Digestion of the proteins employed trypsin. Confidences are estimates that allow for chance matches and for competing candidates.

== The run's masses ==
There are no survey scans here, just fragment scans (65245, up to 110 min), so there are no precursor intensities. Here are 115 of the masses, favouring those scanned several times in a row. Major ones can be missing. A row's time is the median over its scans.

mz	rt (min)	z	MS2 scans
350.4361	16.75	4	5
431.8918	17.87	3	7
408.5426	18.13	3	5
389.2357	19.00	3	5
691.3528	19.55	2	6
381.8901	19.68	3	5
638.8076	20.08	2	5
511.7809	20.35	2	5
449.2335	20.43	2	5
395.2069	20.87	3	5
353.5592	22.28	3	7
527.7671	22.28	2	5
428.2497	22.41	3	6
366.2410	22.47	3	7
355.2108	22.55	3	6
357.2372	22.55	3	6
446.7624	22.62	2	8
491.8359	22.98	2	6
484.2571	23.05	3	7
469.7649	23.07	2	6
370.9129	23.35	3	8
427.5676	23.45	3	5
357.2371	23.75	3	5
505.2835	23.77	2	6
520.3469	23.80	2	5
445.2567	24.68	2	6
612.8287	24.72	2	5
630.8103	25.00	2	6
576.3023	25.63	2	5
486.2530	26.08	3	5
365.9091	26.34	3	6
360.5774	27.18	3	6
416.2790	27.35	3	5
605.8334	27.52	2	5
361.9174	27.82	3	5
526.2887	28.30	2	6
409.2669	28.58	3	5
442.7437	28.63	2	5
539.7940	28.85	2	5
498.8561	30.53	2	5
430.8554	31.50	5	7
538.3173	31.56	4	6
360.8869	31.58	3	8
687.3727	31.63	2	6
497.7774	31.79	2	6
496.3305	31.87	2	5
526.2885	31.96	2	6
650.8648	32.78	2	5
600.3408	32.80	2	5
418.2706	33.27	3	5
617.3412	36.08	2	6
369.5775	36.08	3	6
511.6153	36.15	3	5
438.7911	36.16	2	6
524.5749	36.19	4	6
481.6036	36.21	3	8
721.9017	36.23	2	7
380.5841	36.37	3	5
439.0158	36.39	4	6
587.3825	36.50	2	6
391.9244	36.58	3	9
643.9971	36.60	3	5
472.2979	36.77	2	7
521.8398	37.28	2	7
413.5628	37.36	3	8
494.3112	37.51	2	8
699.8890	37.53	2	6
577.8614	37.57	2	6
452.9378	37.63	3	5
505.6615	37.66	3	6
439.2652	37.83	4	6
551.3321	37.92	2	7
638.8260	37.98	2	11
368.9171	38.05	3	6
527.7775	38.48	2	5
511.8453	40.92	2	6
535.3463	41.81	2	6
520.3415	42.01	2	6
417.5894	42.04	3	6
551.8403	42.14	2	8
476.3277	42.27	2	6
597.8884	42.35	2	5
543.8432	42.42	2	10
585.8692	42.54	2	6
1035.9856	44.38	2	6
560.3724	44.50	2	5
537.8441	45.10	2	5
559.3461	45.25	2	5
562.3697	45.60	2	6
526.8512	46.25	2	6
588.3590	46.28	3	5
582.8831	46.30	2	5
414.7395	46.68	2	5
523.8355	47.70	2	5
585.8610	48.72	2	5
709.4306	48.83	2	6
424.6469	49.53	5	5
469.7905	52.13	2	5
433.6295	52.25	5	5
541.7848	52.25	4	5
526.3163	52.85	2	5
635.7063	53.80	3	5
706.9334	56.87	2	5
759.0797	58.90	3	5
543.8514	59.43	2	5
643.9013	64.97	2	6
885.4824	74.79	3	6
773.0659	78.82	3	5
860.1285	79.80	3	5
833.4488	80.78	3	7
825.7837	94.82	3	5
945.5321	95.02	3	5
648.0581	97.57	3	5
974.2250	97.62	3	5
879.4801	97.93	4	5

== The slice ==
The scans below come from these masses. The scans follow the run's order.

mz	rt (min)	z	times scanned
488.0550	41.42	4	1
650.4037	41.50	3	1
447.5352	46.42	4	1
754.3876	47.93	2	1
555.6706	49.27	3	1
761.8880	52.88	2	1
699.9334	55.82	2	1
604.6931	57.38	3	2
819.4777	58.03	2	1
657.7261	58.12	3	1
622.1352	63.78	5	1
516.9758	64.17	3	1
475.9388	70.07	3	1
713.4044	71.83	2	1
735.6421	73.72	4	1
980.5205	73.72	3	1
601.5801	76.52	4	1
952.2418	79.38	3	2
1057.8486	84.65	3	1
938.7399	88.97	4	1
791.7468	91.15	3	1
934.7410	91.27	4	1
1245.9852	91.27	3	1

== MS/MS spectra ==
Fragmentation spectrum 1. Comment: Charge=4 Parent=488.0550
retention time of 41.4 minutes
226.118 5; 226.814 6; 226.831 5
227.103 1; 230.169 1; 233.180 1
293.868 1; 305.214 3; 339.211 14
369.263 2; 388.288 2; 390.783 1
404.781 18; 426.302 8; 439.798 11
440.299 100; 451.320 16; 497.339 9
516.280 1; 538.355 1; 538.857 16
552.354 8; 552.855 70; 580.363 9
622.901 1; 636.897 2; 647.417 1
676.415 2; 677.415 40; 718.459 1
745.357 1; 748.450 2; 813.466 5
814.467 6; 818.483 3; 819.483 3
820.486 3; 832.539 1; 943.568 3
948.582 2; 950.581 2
Identified fragments: [(226.12, "int(PQ)"), (227.10, "int(PE)"), (305.21, "intact tag"), (339.21, "y3^2+"), (369.26, "b1^2+"), (404.78, "b2^2+"), (440.30, "b3^2+"), (451.32, "y1"), (552.86, "b5^2+"), (580.36, "y2"), (636.90, "b7^2+"), (676.42, "b8-H2O^2+"), (677.42, "y3"), (748.45, "y4")]
Assignment: [+304.2071]-K[+304.2071]AAPQPAPEK[+304.2071]
How sure: 0.99
Alternative assignments: none close

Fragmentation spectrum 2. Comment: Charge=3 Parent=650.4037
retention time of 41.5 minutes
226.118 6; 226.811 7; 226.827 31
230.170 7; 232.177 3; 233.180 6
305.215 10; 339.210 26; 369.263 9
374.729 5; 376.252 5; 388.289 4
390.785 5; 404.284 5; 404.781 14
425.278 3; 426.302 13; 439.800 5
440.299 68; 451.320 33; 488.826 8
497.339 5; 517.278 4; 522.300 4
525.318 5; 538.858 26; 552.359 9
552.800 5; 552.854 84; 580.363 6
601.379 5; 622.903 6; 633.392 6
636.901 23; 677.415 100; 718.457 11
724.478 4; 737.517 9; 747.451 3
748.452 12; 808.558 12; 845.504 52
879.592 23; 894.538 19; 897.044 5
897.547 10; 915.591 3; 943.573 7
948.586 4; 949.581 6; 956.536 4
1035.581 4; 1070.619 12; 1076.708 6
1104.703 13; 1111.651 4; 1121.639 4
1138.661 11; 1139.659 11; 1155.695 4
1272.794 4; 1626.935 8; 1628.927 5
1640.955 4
The same neutral mass as scan 1, in a different charge state and at about the same time. The peaks in common include scan 1's b3^2+, b5^2+, b7^2+, y1, y2, y3, y3^2+ and y4.
Identified fragments: [(226.12, "int(PQ)"), (305.22, "intact tag"), (339.21, "y3^2+"), (369.26, "b1^2+"), (374.73, "y4^2+"), (404.78, "b2^2+"), (440.30, "b3^2+"), (451.32, "y1"), (488.83, "b4^2+"), (552.85, "b5^2+"), (580.36, "y2"), (601.38, "b6^2+"), (636.90, "b7^2+"), (677.42, "y3"), (737.52, "b1"), (748.45, "y4"), (808.56, "b2"), (845.50, "y5"), (879.59, "b3"), (956.54, "y6-NH3"), (1070.62, "y7"), (1076.71, "a5"), (1104.70, "b5"), (1272.79, "b7")]
Assignment: [+304.2071]-K[+304.2071]AAPQPAPEK[+304.2071]
How sure: 0.99
Alternative assignments: none close

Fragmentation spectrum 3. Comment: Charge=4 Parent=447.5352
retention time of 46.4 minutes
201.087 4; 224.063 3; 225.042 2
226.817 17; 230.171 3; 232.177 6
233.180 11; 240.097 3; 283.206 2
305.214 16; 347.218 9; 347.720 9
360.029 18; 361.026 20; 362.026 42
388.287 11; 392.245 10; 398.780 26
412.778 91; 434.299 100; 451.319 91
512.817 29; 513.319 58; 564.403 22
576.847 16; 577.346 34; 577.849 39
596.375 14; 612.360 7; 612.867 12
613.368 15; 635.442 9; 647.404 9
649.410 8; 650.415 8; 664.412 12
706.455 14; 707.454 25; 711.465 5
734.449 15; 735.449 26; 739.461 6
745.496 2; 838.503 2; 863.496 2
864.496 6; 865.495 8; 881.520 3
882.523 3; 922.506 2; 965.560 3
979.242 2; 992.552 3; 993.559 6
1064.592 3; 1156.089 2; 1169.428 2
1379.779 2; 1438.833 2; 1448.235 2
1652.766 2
Identified fragments: [(201.09, "int(AE)"), (305.21, "intact tag"), (392.25, "b1"), (412.78, "b2^2+"), (451.32, "y1"), (512.82, "b4^2+"), (564.40, "y2"), (576.85, "b5^2+"), (596.38, "prec^3+"), (612.36, "b6^2+"), (635.44, "y3")]
Assignment: [+304.2071]-SK[+304.2071]AEQALK[+304.2071]
How sure: 0.99
Alternative assignments: none close

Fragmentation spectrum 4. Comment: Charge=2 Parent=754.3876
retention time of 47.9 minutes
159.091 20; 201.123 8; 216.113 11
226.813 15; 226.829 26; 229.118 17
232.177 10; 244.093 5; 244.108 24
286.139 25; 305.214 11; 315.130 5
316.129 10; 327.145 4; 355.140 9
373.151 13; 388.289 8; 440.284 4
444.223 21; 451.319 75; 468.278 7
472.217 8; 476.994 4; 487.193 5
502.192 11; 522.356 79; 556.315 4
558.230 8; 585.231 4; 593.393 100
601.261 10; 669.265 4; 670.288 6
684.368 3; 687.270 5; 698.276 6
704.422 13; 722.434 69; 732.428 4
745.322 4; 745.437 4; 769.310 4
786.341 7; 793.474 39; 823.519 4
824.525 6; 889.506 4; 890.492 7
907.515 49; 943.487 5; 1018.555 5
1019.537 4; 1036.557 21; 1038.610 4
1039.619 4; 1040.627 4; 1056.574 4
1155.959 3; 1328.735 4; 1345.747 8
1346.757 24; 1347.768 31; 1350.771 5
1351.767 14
Identified fragments: [(159.09, "imm(W)"), (201.12, "a2"), (216.11, "int(GW-CO)"), (229.12, "b2"), (244.09, "int(EN)"), (244.11, "int(GW)"), (286.14, "b3"), (305.21, "intact tag"), (315.13, "int(ENA)"), (316.13, "int(WE)"), (355.14, "int(EGW-H2O)"), (373.15, "int(EGW)"), (444.22, "a4"), (451.32, "y1"), (472.22, "b4"), (487.19, "int(GWEN)"), (502.19, "int(EGWE)"), (522.36, "y2"), (593.39, "y3"), (601.26, "b5"), (698.28, "b6-NH3"), (704.42, "y4-H2O"), (722.43, "y4"), (769.31, "b7-NH3"), (786.34, "b7"), (793.47, "y5"), (889.51, "y6-H2O"), (890.49, "y6-NH3"), (907.52, "y6"), (1018.56, "y7-H2O"), (1019.54, "y7-NH3"), (1036.56, "y7")]
Assignment: VEGWENAEAAK[+304.2071]
How sure: 0.99
Alternative assignments: none close

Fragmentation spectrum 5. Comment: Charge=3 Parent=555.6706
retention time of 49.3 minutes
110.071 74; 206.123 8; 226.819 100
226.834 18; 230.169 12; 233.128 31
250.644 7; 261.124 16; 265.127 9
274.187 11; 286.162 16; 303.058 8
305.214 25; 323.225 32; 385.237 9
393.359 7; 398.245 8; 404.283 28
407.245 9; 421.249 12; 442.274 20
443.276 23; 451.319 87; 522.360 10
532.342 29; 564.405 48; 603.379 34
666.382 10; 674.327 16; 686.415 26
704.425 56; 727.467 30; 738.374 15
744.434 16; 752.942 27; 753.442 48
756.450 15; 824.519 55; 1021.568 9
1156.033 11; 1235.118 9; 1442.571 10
Identified fragments: [(110.07, "imm(H)"), (233.13, "int(PY-CO)"), (261.12, "int(PY)"), (305.21, "intact tag"), (404.28, "b1"), (421.25, "b5^2+"), (451.32, "y1"), (532.34, "b2"), (564.41, "y2"), (603.38, "b3"), (686.42, "b4-H2O"), (704.43, "b4"), (727.47, "y3"), (824.52, "y4")]
Assignment: [+304.2071]-VQATHPYIK[+304.2071]
How sure: 0.99
Alternative assignments: none close

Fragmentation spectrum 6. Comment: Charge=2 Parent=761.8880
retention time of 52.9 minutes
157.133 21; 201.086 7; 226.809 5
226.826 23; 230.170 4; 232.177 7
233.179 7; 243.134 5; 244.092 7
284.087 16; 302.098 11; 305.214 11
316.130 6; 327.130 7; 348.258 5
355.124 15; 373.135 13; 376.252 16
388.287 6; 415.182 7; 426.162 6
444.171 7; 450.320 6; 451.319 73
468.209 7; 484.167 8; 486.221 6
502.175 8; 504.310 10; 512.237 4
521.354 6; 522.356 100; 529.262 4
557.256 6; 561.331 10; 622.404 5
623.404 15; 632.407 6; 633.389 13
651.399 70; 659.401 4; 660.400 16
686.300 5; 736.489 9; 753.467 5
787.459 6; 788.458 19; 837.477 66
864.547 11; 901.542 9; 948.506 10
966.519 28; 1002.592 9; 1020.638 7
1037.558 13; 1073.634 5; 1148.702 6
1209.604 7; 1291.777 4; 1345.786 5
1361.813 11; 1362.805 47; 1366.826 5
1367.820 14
Identified fragments: [(157.13, "a2"), (201.09, "int(AE)"), (243.13, "int(LE)"), (244.09, "int(GDA)"), (284.09, "int(EGD-H2O)"), (302.10, "int(EGD)"), (305.21, "intact tag"), (316.13, "int(EW)"), (373.14, "int(EGDA)"), (415.18, "int(LEGD)"), (451.32, "y1"), (468.21, "b5-H2O"), (486.22, "b5"), (522.36, "y2"), (529.26, "a6"), (557.26, "b6"), (633.39, "y3-H2O"), (651.40, "y3"), (686.30, "b7"), (837.48, "y4"), (948.51, "y5-H2O"), (966.52, "y5"), (1037.56, "y6"), (1209.60, "y8")]
Assignment: ALEGDAEWEAK[+304.2071]
How sure: 0.99
Alternative assignments: none close

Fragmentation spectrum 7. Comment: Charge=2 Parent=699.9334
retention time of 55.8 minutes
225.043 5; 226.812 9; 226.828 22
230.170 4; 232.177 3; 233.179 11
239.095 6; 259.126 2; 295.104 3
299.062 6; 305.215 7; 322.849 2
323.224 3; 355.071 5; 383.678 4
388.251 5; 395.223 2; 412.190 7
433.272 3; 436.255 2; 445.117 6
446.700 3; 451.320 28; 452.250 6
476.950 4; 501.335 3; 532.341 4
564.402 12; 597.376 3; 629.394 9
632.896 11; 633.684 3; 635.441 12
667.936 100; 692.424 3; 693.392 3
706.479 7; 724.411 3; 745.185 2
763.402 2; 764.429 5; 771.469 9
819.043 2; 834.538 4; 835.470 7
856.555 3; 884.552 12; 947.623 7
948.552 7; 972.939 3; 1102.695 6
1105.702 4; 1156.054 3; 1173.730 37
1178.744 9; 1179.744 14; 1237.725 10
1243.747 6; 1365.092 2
Identified fragments: [(305.22, "intact tag"), (451.32, "y1"), (452.25, "b1"), (501.34, "b2-CH4SO"), (564.40, "y2"), (629.39, "b3-CH4SO"), (635.44, "y3"), (667.94, "prec-CH4SO^2+"), (693.39, "b3"), (706.48, "y4"), (764.43, "b4"), (771.47, "b5-CH4SO"), (834.54, "y5"), (835.47, "b5"), (884.55, "b6-CH4SO"), (947.62, "y6"), (948.55, "b6")]
Assignment: [+304.2071]-M[+15.9949]LQAAIK[+304.2071]
How sure: 0.99
Alternative assignments: none close

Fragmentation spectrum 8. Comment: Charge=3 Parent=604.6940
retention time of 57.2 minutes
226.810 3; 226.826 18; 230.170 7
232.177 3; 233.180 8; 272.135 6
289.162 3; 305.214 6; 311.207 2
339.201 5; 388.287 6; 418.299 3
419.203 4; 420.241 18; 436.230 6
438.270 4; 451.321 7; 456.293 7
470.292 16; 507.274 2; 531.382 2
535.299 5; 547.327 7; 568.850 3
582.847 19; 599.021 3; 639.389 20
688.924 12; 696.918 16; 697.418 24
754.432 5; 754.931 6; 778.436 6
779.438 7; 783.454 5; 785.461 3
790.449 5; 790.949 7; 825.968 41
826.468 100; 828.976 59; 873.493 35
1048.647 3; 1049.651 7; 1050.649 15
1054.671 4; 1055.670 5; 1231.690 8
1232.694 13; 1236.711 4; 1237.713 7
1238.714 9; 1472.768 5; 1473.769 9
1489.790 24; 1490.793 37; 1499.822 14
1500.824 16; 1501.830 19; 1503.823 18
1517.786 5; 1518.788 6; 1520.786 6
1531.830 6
Identified fragments: [(272.14, "y2-NH3"), (289.16, "y2"), (305.21, "intact tag"), (339.20, "int(PGAL)"), (419.20, "y3-NH3"), (420.24, "b1"), (436.23, "y3"), (438.27, "int(PGALV)"), (470.29, "b3^2+"), (507.27, "b2"), (535.30, "y4"), (547.33, "b5^2+"), (582.85, "b6^2+"), (599.02, "prec-NH3^3+"), (639.39, "b7^2+"), (688.92, "b8^2+"), (696.92, "y10^2+"), (697.42, "y10^2+ 13C"), (873.49, "y8")]
Assignment: [+304.2071]-DSK[+304.2071]PGALVFNR
How sure: 0.99
Alternative assignments: none close

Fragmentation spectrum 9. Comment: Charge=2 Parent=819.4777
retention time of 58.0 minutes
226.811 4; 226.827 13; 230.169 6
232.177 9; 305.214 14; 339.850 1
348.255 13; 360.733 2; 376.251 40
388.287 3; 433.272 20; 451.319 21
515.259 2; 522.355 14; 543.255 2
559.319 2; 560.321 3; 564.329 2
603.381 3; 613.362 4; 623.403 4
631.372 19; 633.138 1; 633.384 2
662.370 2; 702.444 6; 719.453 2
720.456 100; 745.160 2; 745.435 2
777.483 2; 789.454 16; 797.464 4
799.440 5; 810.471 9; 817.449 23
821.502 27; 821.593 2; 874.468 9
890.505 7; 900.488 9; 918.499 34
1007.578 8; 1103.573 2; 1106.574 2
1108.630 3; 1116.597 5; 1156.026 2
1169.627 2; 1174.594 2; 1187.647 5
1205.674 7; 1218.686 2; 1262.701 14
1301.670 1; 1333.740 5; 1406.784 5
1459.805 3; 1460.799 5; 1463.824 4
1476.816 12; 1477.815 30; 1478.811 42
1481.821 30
Identified fragments: [(305.21, "intact tag"), (348.26, "a1"), (376.25, "b1"), (433.27, "b2"), (451.32, "y1"), (522.36, "y2"), (603.38, "a4"), (613.36, "b4-H2O"), (623.40, "y3"), (631.37, "b4"), (702.44, "y4-H2O"), (720.46, "y4"), (789.45, "a5"), (799.44, "b5-H2O"), (810.47, "prec-H2O^2+"), (817.45, "b5"), (821.50, "y5"), (890.51, "a6"), (900.49, "b6-H2O"), (918.50, "b6"), (1007.58, "y6"), (1108.63, "y7"), (1116.60, "b8"), (1169.63, "b9-H2O"), (1205.67, "y8"), (1262.70, "y9")]
Assignment: [+304.2071]-AGPTWTPTAK[+304.2071]
How sure: 0.99
Alternative assignments: none close

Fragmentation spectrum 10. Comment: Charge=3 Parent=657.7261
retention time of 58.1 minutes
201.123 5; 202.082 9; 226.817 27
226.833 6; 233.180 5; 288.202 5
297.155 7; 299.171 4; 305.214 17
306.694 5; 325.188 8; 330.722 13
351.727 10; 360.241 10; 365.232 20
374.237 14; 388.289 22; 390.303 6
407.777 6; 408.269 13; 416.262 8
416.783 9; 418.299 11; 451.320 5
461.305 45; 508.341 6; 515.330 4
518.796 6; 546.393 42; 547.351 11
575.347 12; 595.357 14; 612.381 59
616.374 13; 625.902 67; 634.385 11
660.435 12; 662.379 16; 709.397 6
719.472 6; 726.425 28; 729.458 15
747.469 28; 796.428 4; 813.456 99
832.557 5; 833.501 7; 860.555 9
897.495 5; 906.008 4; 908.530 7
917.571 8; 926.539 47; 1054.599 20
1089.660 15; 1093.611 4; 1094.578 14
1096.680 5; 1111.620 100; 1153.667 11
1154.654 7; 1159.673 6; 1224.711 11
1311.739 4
Identified fragments: [(201.12, "int(SI)"), (202.08, "int(NS)"), (288.20, "y2"), (299.17, "int(IGQ)"), (305.21, "intact tag"), (306.69, "y5^2+"), (325.19, "int(PVQ)"), (330.72, "b3^2+"), (365.23, "b4-H2O^2+"), (374.24, "b4^2+"), (416.26, "y3"), (515.33, "y4"), (518.80, "y9-H2O^2+"), (546.39, "b2"), (547.35, "int(K[+304.2071]N)"), (595.36, "y5-NH3"), (612.38, "y5"), (616.37, "int(K[+304.2071]NS-H2O)"), (634.39, "int(K[+304.2071]NS)"), (660.44, "b3"), (709.40, "y6-NH3"), (719.47, "a4"), (726.43, "y6"), (729.46, "b4-H2O"), (747.47, "b4"), (796.43, "y7-NH3"), (813.46, "y7"), (832.56, "a5"), (860.56, "b5"), (908.53, "y8-H2O"), (917.57, "b6"), (926.54, "y8"), (1054.60, "y9"), (1093.61, "y10-H2O"), (1111.62, "y10"), (1224.71, "y11"), (1311.74, "y12")]
Assignment: IK[+304.2071]NSIGQLSNPVQIR
How sure: 0.98
Alternative assignments: none close

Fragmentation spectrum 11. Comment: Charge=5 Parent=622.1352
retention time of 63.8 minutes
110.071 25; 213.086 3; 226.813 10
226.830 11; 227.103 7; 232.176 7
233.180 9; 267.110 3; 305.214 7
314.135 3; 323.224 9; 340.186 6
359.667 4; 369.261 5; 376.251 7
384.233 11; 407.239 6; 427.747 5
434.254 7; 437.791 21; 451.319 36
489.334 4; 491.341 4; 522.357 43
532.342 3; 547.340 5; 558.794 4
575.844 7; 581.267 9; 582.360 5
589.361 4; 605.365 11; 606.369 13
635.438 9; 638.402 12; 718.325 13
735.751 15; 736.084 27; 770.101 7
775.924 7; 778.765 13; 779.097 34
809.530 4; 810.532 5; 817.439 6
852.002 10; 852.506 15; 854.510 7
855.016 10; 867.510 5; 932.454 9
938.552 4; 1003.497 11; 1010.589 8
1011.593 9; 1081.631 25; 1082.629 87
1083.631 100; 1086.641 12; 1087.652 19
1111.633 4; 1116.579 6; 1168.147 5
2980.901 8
Identified fragments: [(110.07, "imm(H)"), (305.21, "intact tag"), (359.67, "y6^2+"), (369.26, "b1^2+"), (384.23, "b4^3+"), (437.79, "b2^2+"), (558.79, "y10^2+"), (575.84, "b4^2+"), (581.27, "y5"), (718.33, "y6"), (775.92, "b8^2+"), (817.44, "b9-H2O^2+"), (932.45, "y8"), (1003.50, "y9"), (1116.58, "y10")]
Assignment: [+304.2071]-K[+304.2071]HFESTPDTPEIIATIHGEGYR
How sure: 0.90
Alternative assignments: none close

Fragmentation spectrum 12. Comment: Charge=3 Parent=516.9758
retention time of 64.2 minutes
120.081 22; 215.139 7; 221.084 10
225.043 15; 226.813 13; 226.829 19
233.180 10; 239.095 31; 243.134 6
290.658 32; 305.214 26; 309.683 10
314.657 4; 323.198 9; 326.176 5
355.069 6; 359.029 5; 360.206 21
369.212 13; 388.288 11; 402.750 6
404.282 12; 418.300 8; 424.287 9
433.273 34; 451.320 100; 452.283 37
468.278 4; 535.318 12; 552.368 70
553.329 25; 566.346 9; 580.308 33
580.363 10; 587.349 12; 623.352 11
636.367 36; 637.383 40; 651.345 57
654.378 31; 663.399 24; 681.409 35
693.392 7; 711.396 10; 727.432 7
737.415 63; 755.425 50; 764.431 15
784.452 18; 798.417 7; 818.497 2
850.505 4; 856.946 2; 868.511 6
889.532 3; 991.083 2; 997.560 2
Identified fragments: [(120.08, "imm(F)"), (215.14, "int(TL)"), (243.13, "int(LE)"), (305.21, "intact tag"), (424.29, "a1"), (451.32, "y1"), (452.28, "b1"), (535.32, "b2-H2O"), (552.37, "y2"), (553.33, "b2"), (636.37, "b3-H2O"), (654.38, "b3"), (663.40, "y3-H2O"), (681.41, "y3"), (727.43, "a4"), (737.42, "b4-H2O"), (755.43, "b4"), (850.51, "b5-H2O"), (868.51, "b5"), (997.56, "b6")]
Assignment: [+304.2071]-FTTTLETK[+304.2071]
How sure: 0.99
Alternative assignments: none close

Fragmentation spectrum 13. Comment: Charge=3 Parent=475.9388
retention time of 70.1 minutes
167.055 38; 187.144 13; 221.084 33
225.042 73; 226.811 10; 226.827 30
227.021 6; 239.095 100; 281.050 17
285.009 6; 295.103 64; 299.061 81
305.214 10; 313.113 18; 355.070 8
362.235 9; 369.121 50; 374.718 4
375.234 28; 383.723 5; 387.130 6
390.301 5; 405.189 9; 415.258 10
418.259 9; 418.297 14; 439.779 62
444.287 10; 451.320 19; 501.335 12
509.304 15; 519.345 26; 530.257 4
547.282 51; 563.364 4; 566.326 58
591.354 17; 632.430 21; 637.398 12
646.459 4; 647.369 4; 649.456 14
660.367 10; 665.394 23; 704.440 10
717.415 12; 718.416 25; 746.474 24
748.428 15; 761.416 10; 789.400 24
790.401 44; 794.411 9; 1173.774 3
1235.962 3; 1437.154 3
Identified fragments: [(305.21, "intact tag"), (362.24, "b1"), (375.23, "y3"), (509.30, "b2"), (530.26, "y5-NH3"), (547.28, "y5"), (566.33, "b3"), (637.40, "a4"), (660.37, "y6"), (665.39, "b4"), (748.43, "b5-H2O"), (761.42, "y7")]
Assignment: [+304.2071]-GFGVTLGN[+0.9840]SLR
How sure: 0.98
Alternative assignments: none close

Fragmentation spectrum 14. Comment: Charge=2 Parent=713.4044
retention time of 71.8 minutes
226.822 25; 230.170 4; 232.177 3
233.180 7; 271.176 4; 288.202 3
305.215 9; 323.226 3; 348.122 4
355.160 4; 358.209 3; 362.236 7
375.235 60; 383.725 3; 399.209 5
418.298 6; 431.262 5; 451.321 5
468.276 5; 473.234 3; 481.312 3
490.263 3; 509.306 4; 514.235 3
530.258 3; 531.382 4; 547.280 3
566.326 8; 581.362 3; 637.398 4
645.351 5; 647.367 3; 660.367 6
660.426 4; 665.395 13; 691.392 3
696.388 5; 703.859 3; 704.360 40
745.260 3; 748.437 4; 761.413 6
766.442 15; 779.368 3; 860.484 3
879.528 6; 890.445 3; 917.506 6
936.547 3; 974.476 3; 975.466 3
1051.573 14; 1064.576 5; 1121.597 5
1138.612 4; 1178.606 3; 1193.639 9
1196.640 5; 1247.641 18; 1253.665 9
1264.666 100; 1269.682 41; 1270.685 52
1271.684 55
The same neutral mass as scan 13, in a different charge state, but 2 min later. Shared peaks include scan 13's b1, b2, b3, b4, y3, y5, y6 and y7.
Identified fragments: [(271.18, "y2-NH3"), (288.20, "y2"), (305.22, "intact tag"), (358.21, "y3-NH3"), (362.24, "b1"), (375.24, "y3"), (473.23, "y4-NH3"), (481.31, "a2"), (490.26, "y4"), (509.31, "b2"), (530.26, "y5-NH3"), (547.28, "y5"), (566.33, "b3"), (637.40, "a4"), (660.37, "y6"), (665.40, "b4"), (748.44, "b5-H2O"), (761.41, "y7"), (766.44, "b5"), (860.48, "y8"), (879.53, "b6"), (917.51, "y9"), (936.55, "b7"), (1051.57, "b8"), (1064.58, "y10"), (1138.61, "b9")]
Assignment: [+304.2071]-GFGVTLGN[+0.9840]SLR
How sure: 0.99
Alternative assignments: none close

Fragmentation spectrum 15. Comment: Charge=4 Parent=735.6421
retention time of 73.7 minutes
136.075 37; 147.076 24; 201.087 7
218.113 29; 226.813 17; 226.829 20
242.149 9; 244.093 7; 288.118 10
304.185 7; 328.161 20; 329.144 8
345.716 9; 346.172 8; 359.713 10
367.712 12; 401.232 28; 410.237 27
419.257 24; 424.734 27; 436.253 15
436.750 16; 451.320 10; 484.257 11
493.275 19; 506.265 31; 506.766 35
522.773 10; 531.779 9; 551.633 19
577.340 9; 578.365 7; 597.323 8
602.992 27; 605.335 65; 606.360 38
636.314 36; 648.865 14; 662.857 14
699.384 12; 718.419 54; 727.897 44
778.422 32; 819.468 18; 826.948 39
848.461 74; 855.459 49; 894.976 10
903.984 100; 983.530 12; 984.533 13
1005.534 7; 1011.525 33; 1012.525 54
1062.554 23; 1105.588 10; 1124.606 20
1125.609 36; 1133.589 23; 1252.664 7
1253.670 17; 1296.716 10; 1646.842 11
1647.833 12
Identified fragments: [(201.09, "int(AE)"), (244.09, "int(ADG)"), (288.12, "int(TAD)"), (419.26, "b1"), (551.63, "y13^3+"), (577.34, "a2"), (602.99, "y15^3+"), (605.34, "b2"), (648.87, "y9^2+"), (699.38, "y10^2+"), (718.42, "b3"), (727.90, "y11^2+"), (778.42, "y12^2+"), (819.47, "b4"), (826.95, "y13^2+"), (855.46, "y14^2+"), (894.98, "y15-H2O^2+"), (903.98, "y15^2+"), (1005.53, "b6"), (1062.55, "b7"), (1105.59, "a8"), (1133.59, "b8"), (1296.72, "y9")]
Assignment: [+304.2071]-NWLTADGAPGPTGTGGFIAEK[+304.2071]DR
How sure: 0.99
Alternative assignments: none close

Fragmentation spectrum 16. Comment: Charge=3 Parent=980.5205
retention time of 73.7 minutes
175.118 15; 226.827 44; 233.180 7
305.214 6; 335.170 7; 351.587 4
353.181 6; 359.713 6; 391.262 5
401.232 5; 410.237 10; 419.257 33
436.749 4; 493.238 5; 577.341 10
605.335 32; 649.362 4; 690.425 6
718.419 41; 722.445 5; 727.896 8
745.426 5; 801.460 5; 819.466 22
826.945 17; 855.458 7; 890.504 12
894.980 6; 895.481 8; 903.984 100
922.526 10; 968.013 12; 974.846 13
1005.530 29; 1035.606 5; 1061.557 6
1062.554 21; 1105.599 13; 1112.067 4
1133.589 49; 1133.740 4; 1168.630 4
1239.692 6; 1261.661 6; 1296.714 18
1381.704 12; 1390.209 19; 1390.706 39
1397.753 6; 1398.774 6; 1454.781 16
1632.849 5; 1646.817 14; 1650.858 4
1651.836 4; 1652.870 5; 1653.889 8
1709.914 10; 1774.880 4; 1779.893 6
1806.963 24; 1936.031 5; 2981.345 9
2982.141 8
The same neutral mass as scan 15, at another charge and at about the same time. Shared peaks include scan 15's b6, b7, b8, y9, y11^2+, y13^2+, y14^2+ and y15^2+.
Identified fragments: [(175.12, "y1"), (305.21, "intact tag"), (353.18, "int(PGPT)"), (391.26, "a1"), (419.26, "b1"), (577.34, "a2"), (605.34, "b2"), (690.43, "a3"), (718.42, "b3"), (722.45, "y3"), (727.90, "y11^2+"), (801.46, "b4-H2O"), (819.47, "b4"), (826.95, "y13^2+"), (855.46, "y14^2+"), (890.50, "b5"), (894.98, "y15-H2O^2+"), (895.48, "y15-H2O^2+ 13C"), (903.98, "y15^2+"), (922.53, "y5"), (968.01, "y17^2+"), (974.85, "prec-NH3^3+"), (1005.53, "b6"), (1035.61, "y6"), (1062.55, "b7"), (1105.60, "a8"), (1133.59, "b8"), (1239.69, "y8"), (1296.71, "y9"), (1454.78, "y11"), (1709.91, "y14"), (1806.96, "y15")]
Assignment: [+304.2071]-NWLTADGAPGPTGTGGFIAEK[+304.2071]DR
How sure: 0.99
Alternative assignments: none close

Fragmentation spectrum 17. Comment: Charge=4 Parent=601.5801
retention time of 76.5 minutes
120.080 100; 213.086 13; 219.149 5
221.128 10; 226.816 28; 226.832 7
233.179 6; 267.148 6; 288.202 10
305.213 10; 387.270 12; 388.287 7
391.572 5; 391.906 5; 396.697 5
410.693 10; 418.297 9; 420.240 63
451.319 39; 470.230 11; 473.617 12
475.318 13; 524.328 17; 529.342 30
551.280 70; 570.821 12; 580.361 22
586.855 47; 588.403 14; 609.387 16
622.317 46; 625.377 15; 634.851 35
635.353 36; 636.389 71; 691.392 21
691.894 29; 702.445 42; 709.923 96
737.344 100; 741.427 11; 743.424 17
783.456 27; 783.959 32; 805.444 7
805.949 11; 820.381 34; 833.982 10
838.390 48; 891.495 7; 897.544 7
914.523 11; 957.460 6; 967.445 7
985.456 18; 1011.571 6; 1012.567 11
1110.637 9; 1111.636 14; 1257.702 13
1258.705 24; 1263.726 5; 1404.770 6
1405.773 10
Identified fragments: [(120.08, "imm(F)"), (288.20, "y2"), (305.21, "intact tag"), (387.27, "y3"), (391.57, "y7^3+"), (391.91, "y7^3+ 13C"), (420.24, "b1"), (473.62, "y9^3+"), (524.33, "y4"), (529.34, "y6^2+"), (551.28, "b2"), (586.86, "y7^2+"), (622.32, "b3"), (625.38, "y5"), (636.39, "y8^2+"), (709.92, "y9^2+"), (737.34, "b4"), (783.46, "y10^2+"), (783.96, "y10^2+ 13C"), (820.38, "b5-H2O"), (833.98, "y11^2+"), (838.39, "b5"), (891.50, "y12^2+"), (957.46, "a6"), (967.45, "b6-H2O"), (985.46, "b6")]
Assignment: [+304.2071]-DMADTFFVDK[+304.2071]THVLR
How sure: 0.99
Alternative assignments: none close

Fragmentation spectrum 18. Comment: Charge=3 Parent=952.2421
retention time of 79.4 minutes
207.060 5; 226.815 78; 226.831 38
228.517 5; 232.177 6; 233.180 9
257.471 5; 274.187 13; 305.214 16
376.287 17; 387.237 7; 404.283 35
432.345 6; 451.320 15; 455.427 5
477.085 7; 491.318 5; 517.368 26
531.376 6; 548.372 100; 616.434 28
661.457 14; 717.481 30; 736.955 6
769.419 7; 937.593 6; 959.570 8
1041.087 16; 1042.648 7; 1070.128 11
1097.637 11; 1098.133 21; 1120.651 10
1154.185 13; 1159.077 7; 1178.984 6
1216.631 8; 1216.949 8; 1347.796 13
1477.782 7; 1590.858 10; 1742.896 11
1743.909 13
Identified fragments: [(305.21, "intact tag"), (376.29, "a1"), (404.28, "b1"), (451.32, "y1"), (517.37, "b2"), (548.37, "y2"), (616.43, "b3"), (661.46, "y3"), (717.48, "b4"), (937.59, "y5"), (959.57, "b12^2+"), (1041.09, "b13^2+"), (1042.65, "b7"), (1097.64, "b14^2+"), (1098.13, "b14^2+ 13C"), (1154.19, "b15^2+")]
Assignment: [+304.2071]-VIVTPEVGEQK[+304.2071]EYLIPK[+304.2071]
How sure: 0.99
Alternative assignments: none close

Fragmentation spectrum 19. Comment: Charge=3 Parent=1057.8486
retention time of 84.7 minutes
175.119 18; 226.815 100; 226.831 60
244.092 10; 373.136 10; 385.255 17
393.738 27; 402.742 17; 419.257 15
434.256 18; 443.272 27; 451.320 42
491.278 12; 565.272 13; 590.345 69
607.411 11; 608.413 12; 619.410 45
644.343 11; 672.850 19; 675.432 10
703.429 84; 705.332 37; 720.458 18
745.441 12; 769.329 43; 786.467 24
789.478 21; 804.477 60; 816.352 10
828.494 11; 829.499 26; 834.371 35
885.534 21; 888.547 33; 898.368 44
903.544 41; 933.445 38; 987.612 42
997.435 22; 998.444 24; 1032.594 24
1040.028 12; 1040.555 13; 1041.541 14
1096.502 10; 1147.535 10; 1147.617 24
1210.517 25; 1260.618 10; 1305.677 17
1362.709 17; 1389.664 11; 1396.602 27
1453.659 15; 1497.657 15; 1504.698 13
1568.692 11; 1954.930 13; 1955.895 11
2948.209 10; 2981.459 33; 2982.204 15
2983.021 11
Identified fragments: [(175.12, "y1"), (373.14, "int(QDE)"), (434.26, "b1"), (491.28, "b2"), (565.27, "y4"), (590.35, "b3"), (675.43, "a4"), (703.43, "b4"), (705.33, "y6-CH4SO"), (769.33, "y6"), (786.47, "b5-H2O"), (804.48, "b5"), (834.37, "y7-CH4SO"), (885.53, "b6-H2O"), (898.37, "y7"), (903.54, "b6"), (933.45, "y8-CH4SO"), (997.44, "y8"), (998.44, "y8 13C"), (1032.59, "b7"), (1096.50, "y9"), (1147.54, "y10-CH4SO"), (1147.62, "b8"), (1260.62, "y11-CH4SO"), (1305.68, "b10"), (1362.71, "b11"), (1389.66, "y12-CH4SO"), (1453.66, "y12"), (1504.70, "y13-CH4SO"), (1568.69, "y13")]
Assignment: [+304.2071]-EGVITVEDGTGLQDELDVVEGM[+15.9949]QFDR
How sure: 0.99
Alternative assignments: none close

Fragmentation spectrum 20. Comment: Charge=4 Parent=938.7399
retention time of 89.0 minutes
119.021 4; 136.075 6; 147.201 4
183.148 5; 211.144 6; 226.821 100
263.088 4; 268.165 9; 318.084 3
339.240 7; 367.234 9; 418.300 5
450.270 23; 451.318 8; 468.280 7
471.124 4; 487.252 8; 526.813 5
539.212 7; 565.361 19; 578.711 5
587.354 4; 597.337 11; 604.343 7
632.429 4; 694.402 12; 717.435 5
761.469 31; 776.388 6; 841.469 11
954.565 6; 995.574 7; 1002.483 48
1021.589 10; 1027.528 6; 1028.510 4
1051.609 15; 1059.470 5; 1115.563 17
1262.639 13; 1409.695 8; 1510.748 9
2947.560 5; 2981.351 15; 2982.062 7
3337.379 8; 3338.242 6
Identified fragments: [(136.08, "imm(Y)"), (418.30, "b1"), (451.32, "y1"), (487.25, "int(PLFE)"), (539.21, "int(PYYD)"), (565.36, "y3"), (597.34, "y9^2+"), (632.43, "b3"), (694.40, "y4"), (761.47, "b4"), (841.47, "y5"), (954.57, "y6"), (1021.59, "b6"), (1051.61, "y7")]
Assignment: [+304.2071]-ILTEPYYDEVNGQNLLM[+15.9949]SSAAAPLFEGGK[+304.2071]
How sure: 0.90
Alternative assignments: none close

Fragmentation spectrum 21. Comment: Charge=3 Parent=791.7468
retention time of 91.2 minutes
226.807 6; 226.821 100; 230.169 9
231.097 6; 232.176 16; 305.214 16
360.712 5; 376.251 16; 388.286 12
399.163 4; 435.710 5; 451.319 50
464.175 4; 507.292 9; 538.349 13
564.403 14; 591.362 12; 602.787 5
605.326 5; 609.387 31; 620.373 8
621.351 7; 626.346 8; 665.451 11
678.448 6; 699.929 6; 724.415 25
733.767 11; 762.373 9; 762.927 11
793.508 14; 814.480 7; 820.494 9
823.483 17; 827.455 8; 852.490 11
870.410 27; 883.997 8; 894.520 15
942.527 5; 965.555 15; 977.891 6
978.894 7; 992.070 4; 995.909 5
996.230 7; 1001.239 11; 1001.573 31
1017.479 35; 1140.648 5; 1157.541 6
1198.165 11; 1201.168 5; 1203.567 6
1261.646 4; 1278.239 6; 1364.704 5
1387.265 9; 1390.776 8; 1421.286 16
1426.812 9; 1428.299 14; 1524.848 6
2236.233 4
Identified fragments: [(305.21, "intact tag"), (451.32, "y1"), (564.40, "y2"), (626.35, "b3"), (665.45, "y3"), (793.51, "y5"), (870.41, "b5"), (1017.48, "b6"), (1203.57, "b7")]
Assignment: [+304.2071]-SAYEDFWTEFGATLK[+304.2071]
How sure: 0.99
Alternative assignments: none close

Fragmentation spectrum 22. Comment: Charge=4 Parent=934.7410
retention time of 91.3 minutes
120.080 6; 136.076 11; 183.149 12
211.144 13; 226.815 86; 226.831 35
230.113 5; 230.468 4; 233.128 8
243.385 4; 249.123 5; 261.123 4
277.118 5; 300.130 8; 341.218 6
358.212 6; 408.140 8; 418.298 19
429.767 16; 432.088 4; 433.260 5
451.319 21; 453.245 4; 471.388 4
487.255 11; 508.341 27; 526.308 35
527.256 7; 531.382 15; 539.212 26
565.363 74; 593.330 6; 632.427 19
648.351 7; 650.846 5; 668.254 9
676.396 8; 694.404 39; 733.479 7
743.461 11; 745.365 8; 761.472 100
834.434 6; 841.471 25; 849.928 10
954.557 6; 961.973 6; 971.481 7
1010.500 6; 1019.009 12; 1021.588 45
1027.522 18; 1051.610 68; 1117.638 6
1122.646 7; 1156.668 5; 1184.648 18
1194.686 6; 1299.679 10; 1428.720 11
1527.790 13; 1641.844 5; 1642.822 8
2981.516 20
Compared with scan 20, the neutral mass is about 16.00 Da lighter. The peaks in common include that scan's b4, b6, y1, y3, y4, y5, y6 and y7.
Identified fragments: [(120.08, "imm(F)"), (136.08, "imm(Y)"), (183.15, "int(PL-CO)"), (211.14, "int(PL)"), (230.11, "int(SAA)"), (233.13, "int(PY-CO)"), (249.12, "int(FE-CO)"), (261.12, "int(PY)"), (277.12, "int(FE)"), (300.13, "int(NGQ)"), (341.22, "int(NLL)"), (358.21, "int(PLF)"), (408.14, "int(YDE)"), (418.30, "b1"), (451.32, "y1"), (487.26, "int(PLFE)"), (508.34, "y2"), (526.31, "y7^2+"), (531.38, "b2"), (539.21, "int(PYYD)"), (565.36, "y3"), (632.43, "b3"), (668.25, "int(PYYDE)"), (676.40, "y4-H2O"), (694.40, "y4"), (733.48, "a4"), (743.46, "b4-H2O"), (761.47, "b4"), (841.47, "y5"), (954.56, "y6"), (1021.59, "b6"), (1051.61, "y7"), (1122.65, "y8"), (1184.65, "b7"), (1299.68, "b8"), (1428.72, "b9"), (1527.79, "b10"), (1641.84, "b11")]
Assignment: [+304.2071]-ILTEPYYDEVNGQNLLMSSAAAPLFEGGK[+304.2071]
How sure: 0.99
Alternative assignments: none close

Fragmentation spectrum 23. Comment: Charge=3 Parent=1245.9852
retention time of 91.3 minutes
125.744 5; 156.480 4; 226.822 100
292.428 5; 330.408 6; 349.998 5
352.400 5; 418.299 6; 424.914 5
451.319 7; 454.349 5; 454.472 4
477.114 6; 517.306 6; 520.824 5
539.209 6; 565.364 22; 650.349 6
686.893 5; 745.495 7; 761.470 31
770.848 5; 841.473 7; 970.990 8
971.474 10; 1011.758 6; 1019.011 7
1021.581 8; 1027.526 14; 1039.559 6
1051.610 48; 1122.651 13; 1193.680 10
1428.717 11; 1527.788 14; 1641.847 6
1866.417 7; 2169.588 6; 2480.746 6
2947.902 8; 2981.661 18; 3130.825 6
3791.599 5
Same neutral mass as scan 22, at another charge and at about the same time. Recurring here: that scan's b9, b10, b11, y1, y3, y5, y7 and y8.
Identified fragments: [(418.30, "b1"), (451.32, "y1"), (517.31, "y7-H2O^2+"), (539.21, "int(PYYD)"), (565.36, "y3"), (761.47, "b4"), (841.47, "y5"), (1021.58, "b6"), (1039.56, "y18-NH3^2+"), (1051.61, "y7"), (1122.65, "y8"), (1193.68, "y9"), (1428.72, "b9"), (1527.79, "b10"), (1641.85, "b11")]
Assignment: [+304.2071]-ILTEPYYDEVNGQNLLMSSAAAPLFEGGK[+304.2071]
How sure: 0.90
Alternative assignments: none close

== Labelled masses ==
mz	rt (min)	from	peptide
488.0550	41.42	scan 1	[+304.2071]-K[+304.2071]AAPQPAPEK[+304.2071]
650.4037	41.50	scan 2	[+304.2071]-K[+304.2071]AAPQPAPEK[+304.2071]
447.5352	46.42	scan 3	[+304.2071]-SK[+304.2071]AEQALK[+304.2071]
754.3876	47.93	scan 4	VEGWENAEAAK[+304.2071]
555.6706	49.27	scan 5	[+304.2071]-VQATHPYIK[+304.2071]
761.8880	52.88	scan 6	ALEGDAEWEAK[+304.2071]
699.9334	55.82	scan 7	[+304.2071]-M[+15.9949]LQAAIK[+304.2071]
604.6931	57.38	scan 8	[+304.2071]-DSK[+304.2071]PGALVFNR
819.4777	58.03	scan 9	[+304.2071]-AGPTWTPTAK[+304.2071]
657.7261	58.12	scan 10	IK[+304.2071]NSIGQLSNPVQIR
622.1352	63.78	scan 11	[+304.2071]-K[+304.2071]HFESTPDTPEIIATIHGEGYR
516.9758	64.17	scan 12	[+304.2071]-FTTTLETK[+304.2071]
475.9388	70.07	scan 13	[+304.2071]-GFGVTLGN[+0.9840]SLR
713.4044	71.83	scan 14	[+304.2071]-GFGVTLGN[+0.9840]SLR
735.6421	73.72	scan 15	[+304.2071]-NWLTADGAPGPTGTGGFIAEK[+304.2071]DR
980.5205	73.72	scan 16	[+304.2071]-NWLTADGAPGPTGTGGFIAEK[+304.2071]DR
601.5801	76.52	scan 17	[+304.2071]-DMADTFFVDK[+304.2071]THVLR
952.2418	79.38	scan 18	[+304.2071]-VIVTPEVGEQK[+304.2071]EYLIPK[+304.2071]
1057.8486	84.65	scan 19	[+304.2071]-EGVITVEDGTGLQDELDVVEGM[+15.9949]QFDR
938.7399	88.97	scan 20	[+304.2071]-ILTEPYYDEVNGQNLLM[+15.9949]SSAAAPLFEGGK[+304.2071]
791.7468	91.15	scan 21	[+304.2071]-SAYEDFWTEFGATLK[+304.2071]
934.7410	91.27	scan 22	[+304.2071]-ILTEPYYDEVNGQNLLMSSAAAPLFEGGK[+304.2071]
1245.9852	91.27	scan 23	[+304.2071]-ILTEPYYDEVNGQNLLMSSAAAPLFEGGK[+304.2071]